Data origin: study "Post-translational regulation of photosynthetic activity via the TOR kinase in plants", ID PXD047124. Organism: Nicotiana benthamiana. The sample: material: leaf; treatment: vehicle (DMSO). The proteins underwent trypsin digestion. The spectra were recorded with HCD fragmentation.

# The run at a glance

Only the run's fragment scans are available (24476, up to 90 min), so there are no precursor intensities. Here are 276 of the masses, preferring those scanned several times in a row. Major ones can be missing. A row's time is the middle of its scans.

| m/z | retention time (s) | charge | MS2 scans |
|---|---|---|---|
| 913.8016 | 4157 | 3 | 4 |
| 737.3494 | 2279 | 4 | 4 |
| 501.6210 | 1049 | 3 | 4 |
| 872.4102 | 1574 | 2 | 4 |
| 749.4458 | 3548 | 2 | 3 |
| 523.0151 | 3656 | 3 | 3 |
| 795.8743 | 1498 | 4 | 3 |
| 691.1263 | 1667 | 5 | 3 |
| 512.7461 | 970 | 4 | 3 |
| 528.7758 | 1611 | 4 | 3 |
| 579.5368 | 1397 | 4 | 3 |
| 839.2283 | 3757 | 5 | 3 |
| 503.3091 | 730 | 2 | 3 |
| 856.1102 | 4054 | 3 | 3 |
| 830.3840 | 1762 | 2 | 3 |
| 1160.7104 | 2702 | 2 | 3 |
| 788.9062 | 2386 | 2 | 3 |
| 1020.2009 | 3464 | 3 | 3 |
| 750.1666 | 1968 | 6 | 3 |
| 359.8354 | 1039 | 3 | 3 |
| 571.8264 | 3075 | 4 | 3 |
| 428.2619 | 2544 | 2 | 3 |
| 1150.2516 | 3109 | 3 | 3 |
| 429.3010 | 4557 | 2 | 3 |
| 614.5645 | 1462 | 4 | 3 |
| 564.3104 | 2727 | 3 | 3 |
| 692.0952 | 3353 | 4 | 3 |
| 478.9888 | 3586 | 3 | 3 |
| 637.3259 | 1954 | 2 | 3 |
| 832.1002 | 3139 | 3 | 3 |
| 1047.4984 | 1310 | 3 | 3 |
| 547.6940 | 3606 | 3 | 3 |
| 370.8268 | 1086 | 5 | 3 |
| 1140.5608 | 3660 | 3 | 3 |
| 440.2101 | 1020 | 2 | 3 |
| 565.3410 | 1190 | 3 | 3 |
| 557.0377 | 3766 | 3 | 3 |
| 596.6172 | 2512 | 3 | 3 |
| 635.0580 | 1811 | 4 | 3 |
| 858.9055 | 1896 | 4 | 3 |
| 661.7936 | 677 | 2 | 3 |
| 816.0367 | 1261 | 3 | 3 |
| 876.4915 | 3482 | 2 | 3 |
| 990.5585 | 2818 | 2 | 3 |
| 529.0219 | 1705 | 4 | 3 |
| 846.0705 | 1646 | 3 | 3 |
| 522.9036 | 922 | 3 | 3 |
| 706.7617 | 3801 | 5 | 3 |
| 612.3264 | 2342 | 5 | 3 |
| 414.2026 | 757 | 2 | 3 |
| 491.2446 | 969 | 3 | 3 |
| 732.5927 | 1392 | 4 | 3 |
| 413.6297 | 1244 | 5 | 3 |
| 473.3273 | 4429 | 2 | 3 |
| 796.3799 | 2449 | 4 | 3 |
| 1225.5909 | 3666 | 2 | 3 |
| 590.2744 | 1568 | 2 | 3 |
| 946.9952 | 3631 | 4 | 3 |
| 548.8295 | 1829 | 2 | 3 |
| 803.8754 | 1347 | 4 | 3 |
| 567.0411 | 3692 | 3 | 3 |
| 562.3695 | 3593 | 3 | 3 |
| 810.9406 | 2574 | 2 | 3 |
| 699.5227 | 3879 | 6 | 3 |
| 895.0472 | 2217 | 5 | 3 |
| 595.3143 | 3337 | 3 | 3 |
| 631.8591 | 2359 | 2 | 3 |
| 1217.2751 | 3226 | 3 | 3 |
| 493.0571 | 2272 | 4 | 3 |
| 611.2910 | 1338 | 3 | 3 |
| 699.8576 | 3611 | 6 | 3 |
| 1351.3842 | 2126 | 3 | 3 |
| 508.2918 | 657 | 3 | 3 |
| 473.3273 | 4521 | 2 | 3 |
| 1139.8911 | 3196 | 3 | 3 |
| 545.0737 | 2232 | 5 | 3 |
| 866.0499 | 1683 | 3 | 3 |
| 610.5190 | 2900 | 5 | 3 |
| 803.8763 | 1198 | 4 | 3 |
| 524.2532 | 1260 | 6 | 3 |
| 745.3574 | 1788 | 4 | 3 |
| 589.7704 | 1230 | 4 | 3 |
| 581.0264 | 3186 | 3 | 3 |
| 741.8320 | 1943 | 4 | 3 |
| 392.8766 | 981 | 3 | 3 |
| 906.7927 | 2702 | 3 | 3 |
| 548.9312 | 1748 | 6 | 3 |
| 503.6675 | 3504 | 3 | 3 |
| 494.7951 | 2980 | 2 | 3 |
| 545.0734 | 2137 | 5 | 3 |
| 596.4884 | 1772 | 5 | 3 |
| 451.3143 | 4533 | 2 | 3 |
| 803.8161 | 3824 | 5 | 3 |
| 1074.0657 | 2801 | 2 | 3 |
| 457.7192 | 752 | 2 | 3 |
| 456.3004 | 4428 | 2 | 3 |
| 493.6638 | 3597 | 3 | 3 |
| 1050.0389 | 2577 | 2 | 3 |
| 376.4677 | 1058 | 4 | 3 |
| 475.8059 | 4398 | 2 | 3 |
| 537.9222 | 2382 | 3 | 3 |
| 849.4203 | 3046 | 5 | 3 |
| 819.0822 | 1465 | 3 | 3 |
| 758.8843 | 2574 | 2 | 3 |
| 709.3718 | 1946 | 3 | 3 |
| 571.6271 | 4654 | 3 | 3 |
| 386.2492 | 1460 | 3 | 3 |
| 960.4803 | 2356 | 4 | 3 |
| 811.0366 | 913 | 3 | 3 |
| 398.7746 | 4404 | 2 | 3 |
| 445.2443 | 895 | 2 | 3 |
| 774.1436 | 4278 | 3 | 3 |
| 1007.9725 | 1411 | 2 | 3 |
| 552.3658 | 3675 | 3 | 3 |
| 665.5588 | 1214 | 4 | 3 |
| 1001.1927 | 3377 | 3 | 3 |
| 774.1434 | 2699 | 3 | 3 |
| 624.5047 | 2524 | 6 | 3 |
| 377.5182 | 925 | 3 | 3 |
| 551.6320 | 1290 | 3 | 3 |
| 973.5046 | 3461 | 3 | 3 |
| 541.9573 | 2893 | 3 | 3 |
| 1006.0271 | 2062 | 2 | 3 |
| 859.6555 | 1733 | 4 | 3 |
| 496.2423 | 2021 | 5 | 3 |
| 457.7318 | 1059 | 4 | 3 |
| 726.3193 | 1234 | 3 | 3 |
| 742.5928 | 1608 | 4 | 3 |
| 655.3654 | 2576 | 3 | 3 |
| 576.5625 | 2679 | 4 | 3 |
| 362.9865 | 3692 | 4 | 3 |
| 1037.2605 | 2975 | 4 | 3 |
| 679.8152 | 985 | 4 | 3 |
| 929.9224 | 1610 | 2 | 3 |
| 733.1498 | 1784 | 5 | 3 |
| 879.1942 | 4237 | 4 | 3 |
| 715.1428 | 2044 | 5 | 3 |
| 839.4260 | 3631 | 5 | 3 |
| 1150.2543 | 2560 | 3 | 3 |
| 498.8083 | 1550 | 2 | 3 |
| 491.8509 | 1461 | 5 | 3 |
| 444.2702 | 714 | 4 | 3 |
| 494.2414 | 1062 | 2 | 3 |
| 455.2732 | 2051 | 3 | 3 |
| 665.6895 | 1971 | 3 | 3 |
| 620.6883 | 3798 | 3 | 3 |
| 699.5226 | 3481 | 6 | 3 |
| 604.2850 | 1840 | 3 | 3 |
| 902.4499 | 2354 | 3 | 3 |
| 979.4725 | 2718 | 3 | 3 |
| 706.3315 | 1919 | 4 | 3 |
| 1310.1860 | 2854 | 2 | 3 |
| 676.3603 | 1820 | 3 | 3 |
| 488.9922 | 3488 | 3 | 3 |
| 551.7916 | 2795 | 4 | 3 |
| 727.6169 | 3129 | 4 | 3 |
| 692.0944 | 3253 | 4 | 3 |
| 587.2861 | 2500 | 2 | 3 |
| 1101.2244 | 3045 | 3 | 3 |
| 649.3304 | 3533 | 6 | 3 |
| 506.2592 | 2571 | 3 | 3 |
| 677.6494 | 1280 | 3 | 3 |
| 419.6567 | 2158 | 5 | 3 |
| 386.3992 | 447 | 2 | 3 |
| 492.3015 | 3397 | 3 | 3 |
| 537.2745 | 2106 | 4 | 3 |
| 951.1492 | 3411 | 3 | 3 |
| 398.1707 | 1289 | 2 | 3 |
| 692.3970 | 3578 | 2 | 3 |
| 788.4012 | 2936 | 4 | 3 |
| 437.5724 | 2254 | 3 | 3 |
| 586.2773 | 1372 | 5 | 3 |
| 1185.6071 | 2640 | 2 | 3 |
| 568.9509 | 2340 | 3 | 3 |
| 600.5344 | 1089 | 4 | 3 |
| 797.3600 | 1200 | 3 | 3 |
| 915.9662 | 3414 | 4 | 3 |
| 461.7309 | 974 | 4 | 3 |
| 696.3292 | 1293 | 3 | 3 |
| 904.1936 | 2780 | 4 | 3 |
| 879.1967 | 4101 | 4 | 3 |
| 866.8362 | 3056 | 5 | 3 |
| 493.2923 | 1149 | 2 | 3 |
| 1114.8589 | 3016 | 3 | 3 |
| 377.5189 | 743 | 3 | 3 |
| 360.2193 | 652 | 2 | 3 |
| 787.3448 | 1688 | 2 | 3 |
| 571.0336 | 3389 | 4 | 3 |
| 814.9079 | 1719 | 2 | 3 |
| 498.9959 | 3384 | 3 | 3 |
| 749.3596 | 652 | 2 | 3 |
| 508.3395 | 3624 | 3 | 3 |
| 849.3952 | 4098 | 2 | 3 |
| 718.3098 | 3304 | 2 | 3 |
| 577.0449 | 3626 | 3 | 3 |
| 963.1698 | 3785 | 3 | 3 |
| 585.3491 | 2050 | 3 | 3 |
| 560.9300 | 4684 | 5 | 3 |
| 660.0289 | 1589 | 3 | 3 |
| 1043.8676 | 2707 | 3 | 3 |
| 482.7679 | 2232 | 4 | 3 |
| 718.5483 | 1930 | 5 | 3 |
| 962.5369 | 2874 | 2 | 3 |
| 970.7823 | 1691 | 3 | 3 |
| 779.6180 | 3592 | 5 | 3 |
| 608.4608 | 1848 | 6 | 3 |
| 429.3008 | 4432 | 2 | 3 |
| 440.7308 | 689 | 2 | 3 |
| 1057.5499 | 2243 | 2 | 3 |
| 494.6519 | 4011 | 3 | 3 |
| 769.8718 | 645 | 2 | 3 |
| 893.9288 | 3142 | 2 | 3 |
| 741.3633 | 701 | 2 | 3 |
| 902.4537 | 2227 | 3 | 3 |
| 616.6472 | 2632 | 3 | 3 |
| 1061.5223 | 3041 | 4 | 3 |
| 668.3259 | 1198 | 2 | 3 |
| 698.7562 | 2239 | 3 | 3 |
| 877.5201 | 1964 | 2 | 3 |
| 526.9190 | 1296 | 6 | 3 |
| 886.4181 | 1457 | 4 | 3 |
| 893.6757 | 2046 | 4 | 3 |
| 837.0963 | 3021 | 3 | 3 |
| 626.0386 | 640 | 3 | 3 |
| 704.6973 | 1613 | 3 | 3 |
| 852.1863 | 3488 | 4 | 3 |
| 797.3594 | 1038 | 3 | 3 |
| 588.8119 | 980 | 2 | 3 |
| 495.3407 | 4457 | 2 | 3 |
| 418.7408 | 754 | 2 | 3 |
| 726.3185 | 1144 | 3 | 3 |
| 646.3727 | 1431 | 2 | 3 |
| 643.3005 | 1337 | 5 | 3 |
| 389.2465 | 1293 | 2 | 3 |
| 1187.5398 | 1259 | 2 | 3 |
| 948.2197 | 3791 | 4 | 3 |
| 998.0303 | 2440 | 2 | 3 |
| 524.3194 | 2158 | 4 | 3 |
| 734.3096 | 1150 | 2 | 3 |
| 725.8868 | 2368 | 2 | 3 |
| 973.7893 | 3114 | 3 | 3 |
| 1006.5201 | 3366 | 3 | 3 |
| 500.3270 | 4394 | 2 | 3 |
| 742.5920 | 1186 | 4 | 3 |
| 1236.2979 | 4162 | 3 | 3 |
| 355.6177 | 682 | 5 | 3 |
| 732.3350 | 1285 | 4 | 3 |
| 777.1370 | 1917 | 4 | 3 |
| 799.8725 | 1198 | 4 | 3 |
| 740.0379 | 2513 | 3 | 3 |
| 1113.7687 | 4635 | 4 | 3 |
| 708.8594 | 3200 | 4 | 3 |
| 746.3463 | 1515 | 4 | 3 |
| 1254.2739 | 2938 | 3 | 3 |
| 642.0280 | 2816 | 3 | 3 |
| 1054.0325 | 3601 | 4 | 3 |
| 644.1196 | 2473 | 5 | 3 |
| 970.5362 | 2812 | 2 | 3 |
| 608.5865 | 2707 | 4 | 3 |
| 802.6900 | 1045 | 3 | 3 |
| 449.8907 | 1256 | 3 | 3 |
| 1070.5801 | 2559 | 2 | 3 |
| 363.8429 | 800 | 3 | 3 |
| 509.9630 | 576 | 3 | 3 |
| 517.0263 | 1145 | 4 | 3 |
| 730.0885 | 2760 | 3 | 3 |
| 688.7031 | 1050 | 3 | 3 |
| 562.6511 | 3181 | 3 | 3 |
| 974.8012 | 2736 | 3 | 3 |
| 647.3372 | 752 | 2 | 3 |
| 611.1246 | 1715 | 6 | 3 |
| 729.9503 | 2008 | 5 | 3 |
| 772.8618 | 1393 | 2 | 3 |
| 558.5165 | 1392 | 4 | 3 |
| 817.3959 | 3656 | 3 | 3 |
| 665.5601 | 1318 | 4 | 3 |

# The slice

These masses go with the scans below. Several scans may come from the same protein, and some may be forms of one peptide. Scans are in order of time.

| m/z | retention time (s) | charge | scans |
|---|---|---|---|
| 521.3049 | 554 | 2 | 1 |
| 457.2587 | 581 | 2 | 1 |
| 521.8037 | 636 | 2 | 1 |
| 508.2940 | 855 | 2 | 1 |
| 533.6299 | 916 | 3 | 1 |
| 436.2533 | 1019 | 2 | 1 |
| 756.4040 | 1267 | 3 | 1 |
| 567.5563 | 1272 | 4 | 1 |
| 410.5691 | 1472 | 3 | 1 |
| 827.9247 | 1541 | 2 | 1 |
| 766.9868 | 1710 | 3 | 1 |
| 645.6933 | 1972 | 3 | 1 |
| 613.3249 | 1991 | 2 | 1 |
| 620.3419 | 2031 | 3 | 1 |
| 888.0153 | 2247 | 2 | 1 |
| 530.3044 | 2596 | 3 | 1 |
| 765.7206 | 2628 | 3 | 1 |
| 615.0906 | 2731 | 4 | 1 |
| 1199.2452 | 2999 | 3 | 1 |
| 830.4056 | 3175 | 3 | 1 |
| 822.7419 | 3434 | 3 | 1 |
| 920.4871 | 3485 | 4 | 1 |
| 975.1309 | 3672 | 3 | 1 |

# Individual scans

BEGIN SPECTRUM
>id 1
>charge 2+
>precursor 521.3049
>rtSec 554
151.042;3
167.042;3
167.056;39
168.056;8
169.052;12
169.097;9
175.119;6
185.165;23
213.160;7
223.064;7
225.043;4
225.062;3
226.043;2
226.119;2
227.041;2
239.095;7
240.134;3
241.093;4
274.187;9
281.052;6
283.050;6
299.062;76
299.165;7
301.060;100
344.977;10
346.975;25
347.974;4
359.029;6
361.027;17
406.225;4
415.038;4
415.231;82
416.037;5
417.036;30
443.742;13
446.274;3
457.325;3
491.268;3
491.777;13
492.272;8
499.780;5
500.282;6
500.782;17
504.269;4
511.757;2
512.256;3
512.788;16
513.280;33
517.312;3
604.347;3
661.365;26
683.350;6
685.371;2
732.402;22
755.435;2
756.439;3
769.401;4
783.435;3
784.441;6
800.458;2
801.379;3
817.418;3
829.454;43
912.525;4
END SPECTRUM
Assignment: VIPAGSAGGGKK
Estimated probability: 90%
Assigned peaks: a2 (185.165), b2 (213.160), PAG internal (226.119), y10-18^2+ (406.225), y10^2+ (415.231), y5 (446.274), y6-17 (500.282), y6 (517.312), y7 (604.347), y8 (661.365), y9 (732.402), y10 (829.454)

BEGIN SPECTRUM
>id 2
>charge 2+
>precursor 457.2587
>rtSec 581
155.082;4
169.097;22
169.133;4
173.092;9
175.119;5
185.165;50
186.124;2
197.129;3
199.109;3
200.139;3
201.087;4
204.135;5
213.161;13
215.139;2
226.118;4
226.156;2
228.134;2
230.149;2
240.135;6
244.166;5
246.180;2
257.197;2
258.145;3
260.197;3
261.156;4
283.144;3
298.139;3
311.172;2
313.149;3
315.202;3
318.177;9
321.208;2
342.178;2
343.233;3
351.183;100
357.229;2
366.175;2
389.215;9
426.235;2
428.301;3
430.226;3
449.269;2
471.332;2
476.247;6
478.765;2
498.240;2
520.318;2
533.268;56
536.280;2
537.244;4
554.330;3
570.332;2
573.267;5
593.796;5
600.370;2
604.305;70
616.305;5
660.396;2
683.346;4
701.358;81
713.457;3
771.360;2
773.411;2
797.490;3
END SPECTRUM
Against scan 1, this peptide measures about 128.09 Da lighter. The peaks in common include scan 1's b2. Shifted by that mass: that scan's y5 to 318.177 (y4 here), y6 to 389.215 (y5 here), y7 to 476.247 (y6 here), y8 to 533.268 (y7 here), y9 to 604.305 (y8 here).
Assignment: VIPAGSAGGGK
Estimated probability: 99%
Assigned peaks: PA internal (169.097), a2 (185.165), y2-18 (186.124), y2 (204.135), b2 (213.161), PAG internal (226.118), y3 (261.156), PAGS internal (313.149), y4 (318.177), y9-18^2+ (342.178), y9^2+ (351.183), y5 (389.215), y6 (476.247), y7 (533.268), y8 (604.305), y9-18 (683.346), y9 (701.358)

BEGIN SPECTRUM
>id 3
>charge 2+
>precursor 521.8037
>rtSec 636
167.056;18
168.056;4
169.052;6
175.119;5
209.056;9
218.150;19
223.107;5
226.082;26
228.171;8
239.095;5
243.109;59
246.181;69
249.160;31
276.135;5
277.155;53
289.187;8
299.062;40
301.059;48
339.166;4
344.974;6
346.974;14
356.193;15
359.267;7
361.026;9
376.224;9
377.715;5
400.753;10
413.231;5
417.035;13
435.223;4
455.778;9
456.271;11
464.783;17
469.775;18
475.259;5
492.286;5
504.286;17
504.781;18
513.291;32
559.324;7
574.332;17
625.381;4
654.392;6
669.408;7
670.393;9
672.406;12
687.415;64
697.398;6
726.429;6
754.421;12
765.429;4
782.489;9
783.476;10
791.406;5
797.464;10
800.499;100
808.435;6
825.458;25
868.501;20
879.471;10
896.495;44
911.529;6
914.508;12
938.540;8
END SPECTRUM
Assignment: QGGILRGDVK
Estimated probability: 95%
Assigned peaks: b3-17 (226.082), y2-18 (228.171), b3 (243.109), y2 (246.181), b4-17 (339.166), b4 (356.193), y7^2+ (400.753), precursor-17^2+ (513.291), y5 (574.332), b6 (625.381), y6-18 (669.408), y6-17 (670.393), y6 (687.415), y7-18 (782.489), y7-17 (783.476), y7 (800.499), a9 (868.501), b9-17 (879.471), b9 (896.495)

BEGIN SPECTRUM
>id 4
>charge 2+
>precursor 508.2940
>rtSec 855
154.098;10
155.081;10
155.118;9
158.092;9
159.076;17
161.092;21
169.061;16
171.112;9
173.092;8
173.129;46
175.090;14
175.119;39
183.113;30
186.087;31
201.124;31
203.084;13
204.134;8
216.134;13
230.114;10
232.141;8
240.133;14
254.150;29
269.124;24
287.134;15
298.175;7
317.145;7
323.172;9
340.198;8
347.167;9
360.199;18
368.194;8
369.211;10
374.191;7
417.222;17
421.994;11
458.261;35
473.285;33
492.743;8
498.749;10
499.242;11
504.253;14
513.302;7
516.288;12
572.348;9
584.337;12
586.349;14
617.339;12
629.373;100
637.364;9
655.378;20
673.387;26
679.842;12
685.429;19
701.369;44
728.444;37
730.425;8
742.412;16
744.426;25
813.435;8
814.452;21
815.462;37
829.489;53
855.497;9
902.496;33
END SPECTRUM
Assignment: LSAASKPSIAA
Estimated probability: 99%
Assigned peaks: y2 (161.092), a2 (173.129), b2-18 (183.113), b2 (201.124), SAA internal (230.114), b3-18 (254.150), PSI internal (298.175), SAAS internal (317.145), PSIA internal (369.211), y5 (458.261), b7-18 (637.364), b7 (655.378), y7 (673.387), b8 (742.412), y8 (744.426), y9 (815.462), b9 (855.497), y10 (902.496)

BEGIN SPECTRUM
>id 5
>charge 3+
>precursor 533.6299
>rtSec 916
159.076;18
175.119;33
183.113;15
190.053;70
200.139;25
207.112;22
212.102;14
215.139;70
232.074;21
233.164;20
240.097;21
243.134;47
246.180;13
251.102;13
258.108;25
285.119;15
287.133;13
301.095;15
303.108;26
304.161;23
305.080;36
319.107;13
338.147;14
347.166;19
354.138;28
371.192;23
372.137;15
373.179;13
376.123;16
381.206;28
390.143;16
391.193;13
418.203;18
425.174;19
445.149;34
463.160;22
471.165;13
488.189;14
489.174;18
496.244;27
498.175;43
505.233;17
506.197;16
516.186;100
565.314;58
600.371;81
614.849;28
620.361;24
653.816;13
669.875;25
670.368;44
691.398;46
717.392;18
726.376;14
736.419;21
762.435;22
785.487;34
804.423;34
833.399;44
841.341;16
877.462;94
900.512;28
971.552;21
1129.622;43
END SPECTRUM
Assignment: IEQVGTADGKPSGLVK
Estimated probability: 99%
Assigned peaks: a2 (215.139), b2 (243.134), y2 (246.180), b3 (371.192), y12^2+ (565.314), y6 (600.371), y13^2+ (614.849), y14-18^2+ (669.875), y14-17^2+ (670.368), y8 (785.487), y9 (900.512), y10 (971.552), y12 (1129.622)

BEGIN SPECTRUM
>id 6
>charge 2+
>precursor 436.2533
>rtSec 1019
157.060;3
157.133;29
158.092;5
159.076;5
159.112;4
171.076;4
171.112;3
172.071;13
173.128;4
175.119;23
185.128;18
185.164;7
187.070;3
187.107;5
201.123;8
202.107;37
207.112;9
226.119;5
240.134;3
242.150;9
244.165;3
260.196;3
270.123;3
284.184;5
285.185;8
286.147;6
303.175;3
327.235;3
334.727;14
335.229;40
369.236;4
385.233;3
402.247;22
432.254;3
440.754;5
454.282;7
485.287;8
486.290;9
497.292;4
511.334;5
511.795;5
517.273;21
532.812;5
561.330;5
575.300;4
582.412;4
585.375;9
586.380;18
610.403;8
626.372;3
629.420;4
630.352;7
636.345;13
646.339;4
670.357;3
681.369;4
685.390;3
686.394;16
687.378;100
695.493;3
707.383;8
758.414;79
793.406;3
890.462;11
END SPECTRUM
Assignment: IAGLDVQR
Estimated probability: 99%
Assigned peaks: a2 (157.133), y1-17 (158.092), GL internal (171.112), y1 (175.119), b2 (185.128), b3 (242.150), y2-17 (286.147), y2 (303.175), y3 (402.247), y4 (517.273), y5 (630.352), y6-17 (670.357), y6 (687.378), y7 (758.414)

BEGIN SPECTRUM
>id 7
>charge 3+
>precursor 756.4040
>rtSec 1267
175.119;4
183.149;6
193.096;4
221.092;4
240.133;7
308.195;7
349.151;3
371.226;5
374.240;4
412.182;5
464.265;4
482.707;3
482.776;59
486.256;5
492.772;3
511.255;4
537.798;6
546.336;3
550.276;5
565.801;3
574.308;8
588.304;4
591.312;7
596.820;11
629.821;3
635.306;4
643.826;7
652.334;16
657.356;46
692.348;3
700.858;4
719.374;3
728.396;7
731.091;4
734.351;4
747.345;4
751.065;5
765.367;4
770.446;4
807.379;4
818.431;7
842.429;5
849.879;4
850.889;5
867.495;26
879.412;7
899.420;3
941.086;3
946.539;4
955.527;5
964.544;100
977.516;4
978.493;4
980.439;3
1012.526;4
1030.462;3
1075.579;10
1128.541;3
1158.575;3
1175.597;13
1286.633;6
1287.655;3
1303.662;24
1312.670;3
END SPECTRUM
Assignment: KELDKNNIGYQPPIPADQVK
Estimated probability: 99%
Assigned peaks: GY-28 internal (193.096), GY internal (221.092), b2-18 (240.133), PPI internal (308.195), GYQ internal (349.151), b3 (371.226), y3 (374.240), PADQ internal (412.182), y9^2+ (482.776), b4 (486.256), y10-18^2+ (537.798), b10^2+ (588.304), PPIPAD internal (591.312), b11-17^2+ (643.826), b11^2+ (652.334), y6 (657.356), b12-17^2+ (692.348), b12^2+ (700.858), b6 (728.396), y7 (770.446), y15-18^2+ (818.431), b7 (842.429), y8 (867.495), y9-18 (946.539), b8 (955.527), y9 (964.544), b9 (1012.526), y10-17 (1075.579), b10-17 (1158.575), b10 (1175.597), b11-17 (1286.633), b11 (1303.662), y12 (1312.670)

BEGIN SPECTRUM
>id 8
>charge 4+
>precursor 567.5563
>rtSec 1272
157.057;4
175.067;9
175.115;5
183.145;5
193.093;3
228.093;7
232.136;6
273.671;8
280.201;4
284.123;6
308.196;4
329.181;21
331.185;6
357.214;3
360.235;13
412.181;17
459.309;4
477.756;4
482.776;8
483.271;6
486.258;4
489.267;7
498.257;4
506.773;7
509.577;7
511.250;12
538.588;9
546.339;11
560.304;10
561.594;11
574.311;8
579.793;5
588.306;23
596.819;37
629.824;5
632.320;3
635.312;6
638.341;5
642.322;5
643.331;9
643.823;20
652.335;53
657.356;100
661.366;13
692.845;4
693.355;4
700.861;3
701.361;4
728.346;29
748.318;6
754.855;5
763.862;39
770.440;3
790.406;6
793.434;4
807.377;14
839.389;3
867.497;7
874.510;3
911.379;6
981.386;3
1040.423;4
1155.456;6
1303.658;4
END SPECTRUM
Same neutral mass as scan 7, at another charge and at about the same time. Recurring here: that scan's b10^2+, b11, b11^2+, b12^2+, y6, y7, y8 and y9^2+.
Assignment: KELDKNNIGYQPPIPADQVK
Estimated probability: 90%
Assigned peaks: PAD internal (284.123), PPI internal (308.196), y6^2+ (329.181), y3-17 (357.214), PADQ internal (412.181), y9^2+ (482.776), b4 (486.258), y4 (489.267), b9-17^2+ (498.257), b9^2+ (506.773), PADQV internal (511.250), y5 (560.304), b10-17^2+ (579.793), b10^2+ (588.306), b11-18^2+ (643.331), b11-17^2+ (643.823), b11^2+ (652.335), y6 (657.356), b12^2+ (700.861), b12^2+ iso1 (701.361), y7 (770.440), y8 (867.497), b11 (1303.658)

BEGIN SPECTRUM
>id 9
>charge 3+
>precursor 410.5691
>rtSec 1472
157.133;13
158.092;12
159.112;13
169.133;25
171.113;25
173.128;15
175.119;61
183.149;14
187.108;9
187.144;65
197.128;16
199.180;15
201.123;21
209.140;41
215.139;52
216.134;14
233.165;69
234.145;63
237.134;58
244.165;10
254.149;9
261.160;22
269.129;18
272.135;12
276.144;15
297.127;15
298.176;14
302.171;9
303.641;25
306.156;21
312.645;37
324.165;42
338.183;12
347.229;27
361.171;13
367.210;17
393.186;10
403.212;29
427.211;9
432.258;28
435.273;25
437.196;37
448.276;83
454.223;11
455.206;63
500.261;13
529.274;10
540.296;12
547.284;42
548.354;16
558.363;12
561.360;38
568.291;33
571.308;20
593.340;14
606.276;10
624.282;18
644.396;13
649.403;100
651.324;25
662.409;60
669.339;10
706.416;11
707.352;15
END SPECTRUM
Assignment: HVSMITITLSK
Estimated probability: 99%
Assigned peaks: a2 (209.140), y2-18 (216.134), y2 (234.145), b2 (237.134), TLS internal (302.171), b3-18 (306.156), b3 (324.165), y3 (347.229), a4 (427.211), b4-18 (437.196), y4 (448.276), b4 (455.206), a5 (540.296), y5 (561.360), b5 (568.291), y6-18 (644.396), b6-18 (651.324), y6 (662.409), b6 (669.339)

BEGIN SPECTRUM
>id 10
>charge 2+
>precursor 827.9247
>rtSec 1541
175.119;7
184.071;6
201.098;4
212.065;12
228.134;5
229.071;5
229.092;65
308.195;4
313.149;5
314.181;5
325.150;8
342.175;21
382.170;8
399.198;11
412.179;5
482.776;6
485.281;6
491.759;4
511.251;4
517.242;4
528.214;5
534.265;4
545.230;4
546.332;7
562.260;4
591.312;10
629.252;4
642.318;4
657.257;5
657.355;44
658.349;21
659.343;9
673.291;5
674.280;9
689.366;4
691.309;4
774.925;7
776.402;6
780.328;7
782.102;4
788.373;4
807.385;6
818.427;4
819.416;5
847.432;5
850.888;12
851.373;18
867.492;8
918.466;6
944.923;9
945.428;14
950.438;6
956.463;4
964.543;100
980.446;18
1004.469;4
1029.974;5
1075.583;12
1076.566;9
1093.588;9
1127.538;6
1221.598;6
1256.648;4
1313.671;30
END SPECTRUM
Compared with scan 7, this peptide measures about 612.36 Da lighter. Recurring here: scan 7's y6, y8, y9 and y9^2+. Shifted by that mass: that scan's b11 to 691.309 (b6 here).
Assignment: NNIGYQ(+0.98)PPIPADQVK
Estimated probability: 99%
Assigned peaks: a2 (201.098), b2-17 (212.065), NI internal (228.134), b2 (229.092), PPI internal (308.195), a3 (314.181), b3-17 (325.150), b3 (342.175), b4-17 (382.170), b4 (399.198), PADQ internal (412.179), y9^2+ (482.776), PADQV internal (511.251), a5 (534.265), b5-17 (545.230), b5 (562.260), PPIPAD internal (591.312), y6 (657.355), b6-18 (673.291), b6-17 (674.280), b6 (691.309), precursor-17^2+ (819.416), y8 (867.492), y9 (964.543), y10-18 (1075.583), y10-17 (1076.566), y10 (1093.588), y11 (1256.648), y12 (1313.671)

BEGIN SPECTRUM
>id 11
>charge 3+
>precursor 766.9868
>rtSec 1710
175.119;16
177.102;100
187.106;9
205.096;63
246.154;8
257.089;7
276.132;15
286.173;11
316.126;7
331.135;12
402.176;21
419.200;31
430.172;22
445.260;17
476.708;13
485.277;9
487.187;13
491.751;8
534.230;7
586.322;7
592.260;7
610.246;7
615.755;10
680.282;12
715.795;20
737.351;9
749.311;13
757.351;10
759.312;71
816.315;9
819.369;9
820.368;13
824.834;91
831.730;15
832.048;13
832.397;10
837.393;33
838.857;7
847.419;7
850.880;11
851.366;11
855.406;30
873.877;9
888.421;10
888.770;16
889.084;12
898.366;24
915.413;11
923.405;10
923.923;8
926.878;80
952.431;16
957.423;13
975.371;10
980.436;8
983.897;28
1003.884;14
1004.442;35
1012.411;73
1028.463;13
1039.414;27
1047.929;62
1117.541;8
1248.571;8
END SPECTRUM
Assignment: GFAGNGFMSAEYDDGGYDRNR
Estimated probability: 99%
Assigned peaks: y1 (175.119), a2 (177.102), b2 (205.096), b3 (276.132), y7^2+ (419.200), b5-17 (430.172), y3 (445.260), y8^2+ (476.708), b6-17 (487.187), y9^2+ (534.230), y10^2+ (615.755), y11^2+ (680.282), y12^2+ (715.795), y13^2+ (759.312), y14-17^2+ (816.315), y7-17 (820.368), y14^2+ (824.834), y7 (837.393), y15^2+ (898.366), y16^2+ (926.878), y17^2+ (983.897), y18^2+ (1012.411), y19-17^2+ (1039.414), y19^2+ (1047.929)

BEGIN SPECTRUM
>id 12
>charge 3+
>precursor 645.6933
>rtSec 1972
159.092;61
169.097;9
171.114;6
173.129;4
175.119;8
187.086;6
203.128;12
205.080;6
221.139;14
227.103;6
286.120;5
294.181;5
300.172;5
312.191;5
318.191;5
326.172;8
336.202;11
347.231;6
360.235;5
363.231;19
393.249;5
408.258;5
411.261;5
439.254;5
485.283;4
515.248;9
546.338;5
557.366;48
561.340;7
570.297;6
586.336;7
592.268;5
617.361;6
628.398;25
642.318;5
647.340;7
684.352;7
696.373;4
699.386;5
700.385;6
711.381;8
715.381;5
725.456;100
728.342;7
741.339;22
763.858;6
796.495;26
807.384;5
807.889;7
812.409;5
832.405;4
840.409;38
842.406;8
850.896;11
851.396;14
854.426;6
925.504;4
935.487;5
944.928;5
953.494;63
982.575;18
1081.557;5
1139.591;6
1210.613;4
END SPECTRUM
Assignment: KEQEPEVLWAPAPLTVK
Estimated probability: 99%
Assigned peaks: Imm-W (159.092), AP internal (169.097), EP internal (227.103), PLT-18 internal (294.181), LW internal (300.172), PLT internal (312.191), PEV internal (326.172), y3 (347.231), y7^2+ (363.231), PLTV internal (411.261), PEVL internal (439.254), b4 (515.248), y5 (557.366), b9^2+ (570.297), y6 (628.398), PEVLWA internal (696.373), y7 (725.456), b6 (741.339), y8 (796.495), b7 (840.409), a8 (925.504), b8-18 (935.487), b8 (953.494), y9 (982.575), b9 (1139.591), b10 (1210.613)

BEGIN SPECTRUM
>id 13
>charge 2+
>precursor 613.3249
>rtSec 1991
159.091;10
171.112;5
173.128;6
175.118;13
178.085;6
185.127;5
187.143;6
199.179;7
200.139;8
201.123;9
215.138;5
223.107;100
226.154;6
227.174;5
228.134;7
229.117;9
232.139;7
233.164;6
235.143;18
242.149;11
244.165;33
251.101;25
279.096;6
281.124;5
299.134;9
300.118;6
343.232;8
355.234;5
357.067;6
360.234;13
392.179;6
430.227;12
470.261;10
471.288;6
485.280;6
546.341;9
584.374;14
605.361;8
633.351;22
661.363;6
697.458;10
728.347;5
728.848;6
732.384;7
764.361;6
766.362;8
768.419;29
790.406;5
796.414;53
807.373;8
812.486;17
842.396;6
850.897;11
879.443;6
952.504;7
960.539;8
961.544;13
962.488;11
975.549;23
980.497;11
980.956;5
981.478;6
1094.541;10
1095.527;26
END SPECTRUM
Assignment: SYYDILQVPK
Estimated probability: 99%
Assigned peaks: a2 (223.107), y2-18 (226.154), y2 (244.165), b2 (251.101), y3 (343.232), ILQ internal (355.234), YDI internal (392.179), DILQ internal (470.261), y4 (471.288), y5 (584.374), y6 (697.458), y7 (812.486), y8 (975.549)

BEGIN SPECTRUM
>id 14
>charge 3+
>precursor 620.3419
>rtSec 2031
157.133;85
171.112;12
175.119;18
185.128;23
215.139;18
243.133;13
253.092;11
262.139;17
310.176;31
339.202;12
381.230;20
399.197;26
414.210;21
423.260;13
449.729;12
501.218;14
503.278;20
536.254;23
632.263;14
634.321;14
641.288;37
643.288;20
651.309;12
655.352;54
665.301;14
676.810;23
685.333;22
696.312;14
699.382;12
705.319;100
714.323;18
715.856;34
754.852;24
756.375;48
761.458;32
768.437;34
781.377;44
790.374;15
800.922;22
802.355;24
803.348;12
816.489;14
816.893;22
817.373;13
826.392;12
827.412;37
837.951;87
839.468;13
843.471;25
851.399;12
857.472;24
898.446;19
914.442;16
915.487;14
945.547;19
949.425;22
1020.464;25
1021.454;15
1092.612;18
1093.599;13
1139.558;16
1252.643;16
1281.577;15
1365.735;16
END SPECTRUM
Assignment: AIGIDRWGASAPAGIIYK
Estimated probability: 60%
Assigned peaks: a2 (157.133), b2 (185.128), y2 (310.176), PAGI internal (339.202), y7^2+ (381.230), y3 (423.260), y7 (761.458), y15-17^2+ (800.922), y16^2+ (837.951)
Likely interfering peptide: IEEEIAAAAAVGAGGFAFHEHHDK, 4+, precursor 620.05. Ions: b2 (243.133), y2 (262.139), y3 (399.197), b4 (501.218), y4 (536.254), y5 (665.301), b7 (756.375), y6 (802.355), b8 (827.412), b9 (898.446), y7 (949.425), y8 (1020.464), y11 (1281.577)

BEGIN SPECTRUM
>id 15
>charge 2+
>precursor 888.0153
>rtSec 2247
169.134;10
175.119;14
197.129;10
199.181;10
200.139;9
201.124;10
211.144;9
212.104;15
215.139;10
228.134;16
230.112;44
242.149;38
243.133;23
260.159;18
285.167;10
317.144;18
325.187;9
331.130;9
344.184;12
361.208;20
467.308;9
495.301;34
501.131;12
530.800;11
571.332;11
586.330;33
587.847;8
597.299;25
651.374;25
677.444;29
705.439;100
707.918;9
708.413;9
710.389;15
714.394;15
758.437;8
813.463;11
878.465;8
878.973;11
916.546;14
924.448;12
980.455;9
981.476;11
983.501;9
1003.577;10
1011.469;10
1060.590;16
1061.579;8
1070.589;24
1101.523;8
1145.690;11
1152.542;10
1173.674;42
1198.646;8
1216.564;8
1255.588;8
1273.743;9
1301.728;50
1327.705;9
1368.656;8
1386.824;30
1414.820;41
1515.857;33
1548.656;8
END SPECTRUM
Assignment: AGRPIPIPNSGLQITQL
Estimated probability: 99%
Assigned peaks: IT-18 internal (197.129), PI internal (211.144), PN internal (212.104), IT internal (215.139), TQ internal (230.112), y2-18 (242.149), y2-17 (243.133), y2 (260.159), b3 (285.167), IPN internal (325.187), y3-17 (344.184), y3 (361.208), a5 (467.308), b5 (495.301), b11^2+ (530.800), PNSGLQ internal (597.299), b13^2+ (651.374), a7 (677.444), b7 (705.439), b14^2+ (707.918), b14^2+ iso1 (708.413), b15^2+ (758.437), b16-18^2+ (813.463), b9 (916.546), b10 (1003.577), b11 (1060.590), y10 (1070.589), b12 (1173.674), a13 (1273.743), b13 (1301.728), a14 (1386.824), b14 (1414.820), b15 (1515.857)

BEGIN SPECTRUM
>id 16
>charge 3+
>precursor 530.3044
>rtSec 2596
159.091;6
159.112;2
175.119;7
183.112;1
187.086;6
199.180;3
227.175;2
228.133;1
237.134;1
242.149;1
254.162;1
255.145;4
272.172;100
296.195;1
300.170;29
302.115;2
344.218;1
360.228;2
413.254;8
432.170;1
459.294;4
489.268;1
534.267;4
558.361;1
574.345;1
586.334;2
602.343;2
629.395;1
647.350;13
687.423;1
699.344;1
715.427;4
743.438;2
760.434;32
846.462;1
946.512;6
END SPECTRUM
Assignment: AGFRGILMNAVVAAAK
Estimated probability: 90%
Assigned peaks: y4 (360.228), y5 (459.294), y6 (558.361), a6 (574.345), b6 (602.343), y7 (629.395), b7 (715.427), y8 (743.438), b8 (846.462)

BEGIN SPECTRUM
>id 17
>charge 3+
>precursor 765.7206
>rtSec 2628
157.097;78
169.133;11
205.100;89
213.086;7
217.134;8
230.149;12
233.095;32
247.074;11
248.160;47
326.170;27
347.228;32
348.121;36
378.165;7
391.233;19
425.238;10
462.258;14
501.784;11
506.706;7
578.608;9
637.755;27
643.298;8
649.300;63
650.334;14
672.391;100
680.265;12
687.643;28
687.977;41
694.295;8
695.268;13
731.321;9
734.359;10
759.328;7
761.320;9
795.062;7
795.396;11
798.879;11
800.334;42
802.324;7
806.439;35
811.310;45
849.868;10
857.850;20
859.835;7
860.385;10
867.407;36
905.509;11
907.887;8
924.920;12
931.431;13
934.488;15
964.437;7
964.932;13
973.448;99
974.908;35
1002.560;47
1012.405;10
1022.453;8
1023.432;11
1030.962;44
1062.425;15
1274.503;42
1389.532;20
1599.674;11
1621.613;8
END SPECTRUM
Assignment: MAGPFQEVAFNTPVGVTSAPFK
Estimated probability: 90%
Assigned peaks: y3 (391.233), y10^2+ (501.784), b7 (761.320), y8 (806.439), y9 (905.509), b9 (931.431), y10 (1002.560)

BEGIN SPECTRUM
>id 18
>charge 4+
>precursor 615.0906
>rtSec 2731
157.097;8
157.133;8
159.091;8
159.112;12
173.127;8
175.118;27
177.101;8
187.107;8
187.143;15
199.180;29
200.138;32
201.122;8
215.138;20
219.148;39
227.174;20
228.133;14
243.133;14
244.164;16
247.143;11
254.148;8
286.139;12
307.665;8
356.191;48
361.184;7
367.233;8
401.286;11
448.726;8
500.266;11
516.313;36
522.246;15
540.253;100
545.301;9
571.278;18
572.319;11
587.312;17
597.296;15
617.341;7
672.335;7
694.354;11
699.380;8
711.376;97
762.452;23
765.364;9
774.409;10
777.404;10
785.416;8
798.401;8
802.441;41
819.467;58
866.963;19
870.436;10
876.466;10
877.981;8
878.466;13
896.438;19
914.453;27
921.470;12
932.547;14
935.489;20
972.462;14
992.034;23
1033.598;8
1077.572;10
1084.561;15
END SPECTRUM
Assignment: FVNILDGLELHKGVFSAAEQIR isolated at M+1
Estimated probability: 90%
Assigned peaks: y1 (175.118), a2 (219.148), b2 (247.143), b3 (361.184), y4 (545.301), b11-18^2+ (617.341), y19^3+ (699.380), y7 (774.409), b16-18^2+ (876.466), y16^2+ (877.981), y8 (921.470), y17^2+ (935.489), y18^2+ (992.034), y10 (1077.572)

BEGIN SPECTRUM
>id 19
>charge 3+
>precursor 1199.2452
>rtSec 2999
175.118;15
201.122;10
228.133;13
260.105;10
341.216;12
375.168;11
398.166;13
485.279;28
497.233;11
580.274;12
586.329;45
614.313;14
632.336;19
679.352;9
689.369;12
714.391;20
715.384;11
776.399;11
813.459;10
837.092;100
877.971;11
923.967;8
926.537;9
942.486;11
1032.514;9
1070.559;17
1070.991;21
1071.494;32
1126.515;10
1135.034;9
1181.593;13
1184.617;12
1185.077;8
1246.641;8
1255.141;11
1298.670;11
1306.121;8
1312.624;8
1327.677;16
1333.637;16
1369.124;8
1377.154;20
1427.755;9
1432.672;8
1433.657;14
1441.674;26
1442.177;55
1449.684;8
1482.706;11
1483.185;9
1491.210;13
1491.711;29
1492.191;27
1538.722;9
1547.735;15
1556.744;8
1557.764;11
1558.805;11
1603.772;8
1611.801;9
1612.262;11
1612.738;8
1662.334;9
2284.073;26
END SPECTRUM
Assignment: no confident match

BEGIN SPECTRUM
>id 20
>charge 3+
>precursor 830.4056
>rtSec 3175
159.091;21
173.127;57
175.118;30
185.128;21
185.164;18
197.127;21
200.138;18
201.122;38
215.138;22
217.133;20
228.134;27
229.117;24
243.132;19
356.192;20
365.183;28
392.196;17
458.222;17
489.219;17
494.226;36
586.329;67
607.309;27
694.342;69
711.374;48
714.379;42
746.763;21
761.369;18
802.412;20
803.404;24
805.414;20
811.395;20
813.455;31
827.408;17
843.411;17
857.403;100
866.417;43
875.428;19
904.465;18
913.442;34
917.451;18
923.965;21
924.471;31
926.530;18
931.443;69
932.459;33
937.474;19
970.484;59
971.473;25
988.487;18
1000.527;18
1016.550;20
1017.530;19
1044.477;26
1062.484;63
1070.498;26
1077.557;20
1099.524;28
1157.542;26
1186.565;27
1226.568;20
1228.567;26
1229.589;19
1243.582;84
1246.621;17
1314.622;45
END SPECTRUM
Assignment: SLGQETPFAMLAGSELYSLEMSK
Estimated probability: 99%
Assigned peaks: a2 (173.127), LA internal (185.128), b2 (201.122), EL-28 internal (215.138), EL internal (243.132), y3 (365.183), y4 (494.226), y5 (607.309), y6 (694.342), y7 (857.403), b9-18 (913.442), b9 (931.443), y8 (970.484), b10-18 (1044.477), b10 (1062.484), y9 (1099.524), y10 (1186.565), y11-17 (1226.568), b12-17 (1229.589), y11 (1243.582), b12 (1246.621), y12 (1314.622)

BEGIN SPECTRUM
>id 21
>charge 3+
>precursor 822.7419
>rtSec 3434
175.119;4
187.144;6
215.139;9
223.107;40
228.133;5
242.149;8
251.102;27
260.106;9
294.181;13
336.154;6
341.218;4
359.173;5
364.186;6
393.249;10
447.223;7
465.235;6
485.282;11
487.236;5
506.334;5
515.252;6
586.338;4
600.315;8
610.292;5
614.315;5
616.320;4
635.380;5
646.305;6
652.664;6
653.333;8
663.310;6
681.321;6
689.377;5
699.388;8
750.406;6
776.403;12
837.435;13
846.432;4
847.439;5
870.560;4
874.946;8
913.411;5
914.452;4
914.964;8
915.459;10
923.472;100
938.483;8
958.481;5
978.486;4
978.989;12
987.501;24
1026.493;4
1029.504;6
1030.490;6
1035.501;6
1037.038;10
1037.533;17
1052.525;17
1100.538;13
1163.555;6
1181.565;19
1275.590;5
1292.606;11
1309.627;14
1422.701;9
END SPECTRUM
Assignment: SYITYAMTLLQENTSDEIVFK
Estimated probability: 99%
Assigned peaks: a2 (223.107), b2 (251.102), y2 (294.181), TYA internal (336.154), b3 (364.186), y3 (393.249), b4-18 (447.223), b4 (465.235), y4 (506.334), b5-18 (610.292), y5 (635.380), y11-18^2+ (646.305), b6-18 (681.321), y6 (750.406), y7 (837.435), b8-18 (913.411), y8 (938.483), b9-18 (1026.493), y9-17 (1035.501), y9 (1052.525), y10-18 (1163.555), y10 (1181.565), y11-17 (1292.606), y11 (1309.627), y12 (1422.701)

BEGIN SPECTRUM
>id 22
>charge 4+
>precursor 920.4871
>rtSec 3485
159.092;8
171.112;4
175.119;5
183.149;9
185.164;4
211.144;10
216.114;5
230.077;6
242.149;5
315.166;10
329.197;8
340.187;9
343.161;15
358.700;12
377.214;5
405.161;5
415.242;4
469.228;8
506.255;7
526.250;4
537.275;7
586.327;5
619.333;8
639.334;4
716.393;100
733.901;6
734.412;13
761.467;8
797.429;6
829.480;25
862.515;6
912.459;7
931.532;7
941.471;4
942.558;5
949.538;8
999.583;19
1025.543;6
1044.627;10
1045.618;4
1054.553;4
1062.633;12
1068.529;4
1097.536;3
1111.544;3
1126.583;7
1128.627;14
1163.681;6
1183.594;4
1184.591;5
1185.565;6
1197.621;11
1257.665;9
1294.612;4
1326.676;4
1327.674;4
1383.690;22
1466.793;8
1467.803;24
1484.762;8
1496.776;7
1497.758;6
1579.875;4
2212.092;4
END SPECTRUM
Assignment: IVGLHQITSITSTDITDTWEPLEEGLLPLETTR
Estimated probability: 99%
Assigned peaks: Imm-W (159.092), GL internal (171.112), y1 (175.119), PL-28 internal (183.149), a2 (185.164), PL internal (211.144), QI internal (242.149), EPL internal (340.187), y6^2+ (358.700), y3 (377.214), TSTD internal (405.161), y7^2+ (415.242), EPLE internal (469.228), y4 (506.255), PLEEG internal (526.250), y5 (619.333), PLEEGL internal (639.334), y6 (716.393), b14^2+ (733.901), y13^2+ (734.412), b7 (761.467), y7 (829.480), b8 (862.515), b9-18 (931.532), y8 (942.558), b9 (949.538), y9 (999.583), b10-18 (1044.627), b10-17 (1045.618), b10 (1062.633), b20-18^2+ (1097.536), y10 (1128.627), b11 (1163.681), y11 (1257.665), b14 (1466.793), y13 (1467.803), b15 (1579.875), b20 (2212.092)

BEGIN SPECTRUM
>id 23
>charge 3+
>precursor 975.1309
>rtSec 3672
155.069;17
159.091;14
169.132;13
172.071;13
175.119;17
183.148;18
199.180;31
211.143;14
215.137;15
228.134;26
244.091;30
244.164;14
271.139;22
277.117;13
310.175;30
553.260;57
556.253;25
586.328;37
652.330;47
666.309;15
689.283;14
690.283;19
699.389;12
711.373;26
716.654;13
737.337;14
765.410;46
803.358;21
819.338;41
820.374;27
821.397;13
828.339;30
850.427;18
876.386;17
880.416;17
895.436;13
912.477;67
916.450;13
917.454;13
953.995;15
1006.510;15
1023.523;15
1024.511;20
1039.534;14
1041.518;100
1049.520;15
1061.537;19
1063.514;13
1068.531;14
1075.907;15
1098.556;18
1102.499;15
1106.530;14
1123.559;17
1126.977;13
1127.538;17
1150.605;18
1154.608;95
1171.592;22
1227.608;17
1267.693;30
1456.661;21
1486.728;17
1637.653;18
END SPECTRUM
Assignment: ATNGDTFLGGEDFDNTLLEFLVNEYK isolated at M+1
Estimated probability: 90%
Assigned peaks: NG internal (172.071), TL internal (215.137), LGG internal (228.134), NE internal (244.091), EF internal (277.117), y2 (310.175), y4 (553.260), y5 (652.330), b7-18 (689.283), b7-18 iso1 (690.283), y6 (765.410), b8-17 (803.358), b8 (820.374), y7 (912.477), y8-18 (1023.523), y8 (1041.518), y9 (1154.608), y10 (1267.693), b16-18 (1637.653)

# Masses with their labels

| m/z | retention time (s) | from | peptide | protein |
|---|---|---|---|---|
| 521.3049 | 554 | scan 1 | VIPAGSAGGGKK | 40S ribosomal protein S11 (A0A1U7VEL4) |
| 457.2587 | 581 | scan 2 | VIPAGSAGGGK | 40S ribosomal protein S11 (A0A1U7VEL4) |
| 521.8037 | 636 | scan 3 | QGGILRGDVK | Heat shock 70 kDa protein, mitochondrial-like (A0A1U7VNH8) |
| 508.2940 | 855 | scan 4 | LSAASKPSIAA | 40S ribosomal protein S6 (A0A1S3YRP9) |
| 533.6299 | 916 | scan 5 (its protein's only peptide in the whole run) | IEQVGTADGKPSGLVK | peptidylprolyl isomerase (A0A1U7YI72) (rests on one peptide) |
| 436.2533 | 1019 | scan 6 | IAGLDVQR | Heat shock 70 kDa protein, mitochondrial-like (A0A1U7VNH8) |
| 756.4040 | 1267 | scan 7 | KELDKNNIGYQPPIPADQVK | a variant or close relative of Ribonuclease P protein subunit p25-like protein isoform X1 (A0A1U7YQU3) |
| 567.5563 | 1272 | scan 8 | KELDKNNIGYQPPIPADQVK | a variant or close relative of Ribonuclease P protein subunit p25-like protein isoform X1 (A0A1U7YQU3) |
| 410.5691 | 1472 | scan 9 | HVSMITITLSK | Ribonuclease P protein subunit p25-like protein isoform X1 (A0A1U7YQU3) |
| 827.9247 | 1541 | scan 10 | NNIGYQ(+0.98)PPIPADQVK | a variant or close relative of Ribonuclease P protein subunit p25-like protein isoform X1 (A0A1U7YQU3) |
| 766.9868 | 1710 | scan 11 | GFAGNGFMSAEYDDGGYDRNR | Ribonuclease P protein subunit p25-like protein isoform X1 (A0A1U7YQU3) |
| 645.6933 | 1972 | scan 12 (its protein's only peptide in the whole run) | KEQEPEVLWAPAPLTVK | Stress response protein NST1-like isoform X1 (A0A1U7WNZ6) (rests on one peptide) |
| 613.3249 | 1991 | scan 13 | SYYDILQVPK | DnaJ protein ERDJ3B (A0A1U7X2Z6) |
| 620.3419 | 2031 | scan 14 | AIGIDRWGASAPAGIIYK (uncertain) | transketolase (A0A1U7WM95), if the peptide is right |
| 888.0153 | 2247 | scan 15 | AGRPIPIPNSGLQITQL | Chloroplast stem-loop binding protein of 41 kDa b, chloroplastic (A0A1U7X1U7) |
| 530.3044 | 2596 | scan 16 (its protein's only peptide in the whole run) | AGFRGILMNAVVAAAK | Pyrroline-5-carboxylate reductase (A0A1U7WHP0) (rests on one peptide) |
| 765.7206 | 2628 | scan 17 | MAGPFQEVAFNTPVGVTSAPFK | Peptidyl-prolyl cis-trans isomerase (A0A1U7X1Z4) |
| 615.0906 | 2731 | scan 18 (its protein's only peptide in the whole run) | FVNILDGLELHKGVFSAAEQIR isolated at M+1 | Uncharacterized protein LOC104234545 (A0A1U7X2P6) (rests on one peptide) |
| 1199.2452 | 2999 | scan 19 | unlabelled | - |
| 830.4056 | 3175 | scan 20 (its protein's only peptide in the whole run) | SLGQETPFAMLAGSELYSLEMSK | RuvB-like helicase (A0A1U7XG37) (rests on one peptide) |
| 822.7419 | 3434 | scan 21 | SYITYAMTLLQENTSDEIVFK | a variant or close relative of Ribonuclease P protein subunit p25-like protein isoform X1 (A0A1U7YQU3) |
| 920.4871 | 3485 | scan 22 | IVGLHQITSITSTDITDTWEPLEEGLLPLETTR | Ribonuclease P protein subunit p25-like protein isoform X1 (A0A1U7YQU3) |
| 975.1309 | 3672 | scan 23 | ATNGDTFLGGEDFDNTLLEFLVNEYK isolated at M+1 | Heat shock 70 kDa protein, mitochondrial-like (A0A1U7VNH8) |

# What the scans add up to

- Scans 1 and 2: 2 peptides of 40S ribosomal protein S11 (LOC104216457, A0A1U7VEL4, Nicotiana sylvestris). These scans cover residues 143-154 of its 159 residues.
- Scans 3, 6 and 23: 3 peptides of Heat shock 70 kDa protein, mitochondrial-like (LOC104220313, A0A1U7VNH8, Nicotiana sylvestris). These scans cover residues 215-222, 269-294 and 427-436 of its 681 residues.
- Scans 7, 8, 9, 10, 11, 21 and 22: 6 peptides of Ribonuclease P protein subunit p25-like protein isoform X1 (LOC104247320, A0A1U7YQU3, Nicotiana sylvestris) or of its close relatives.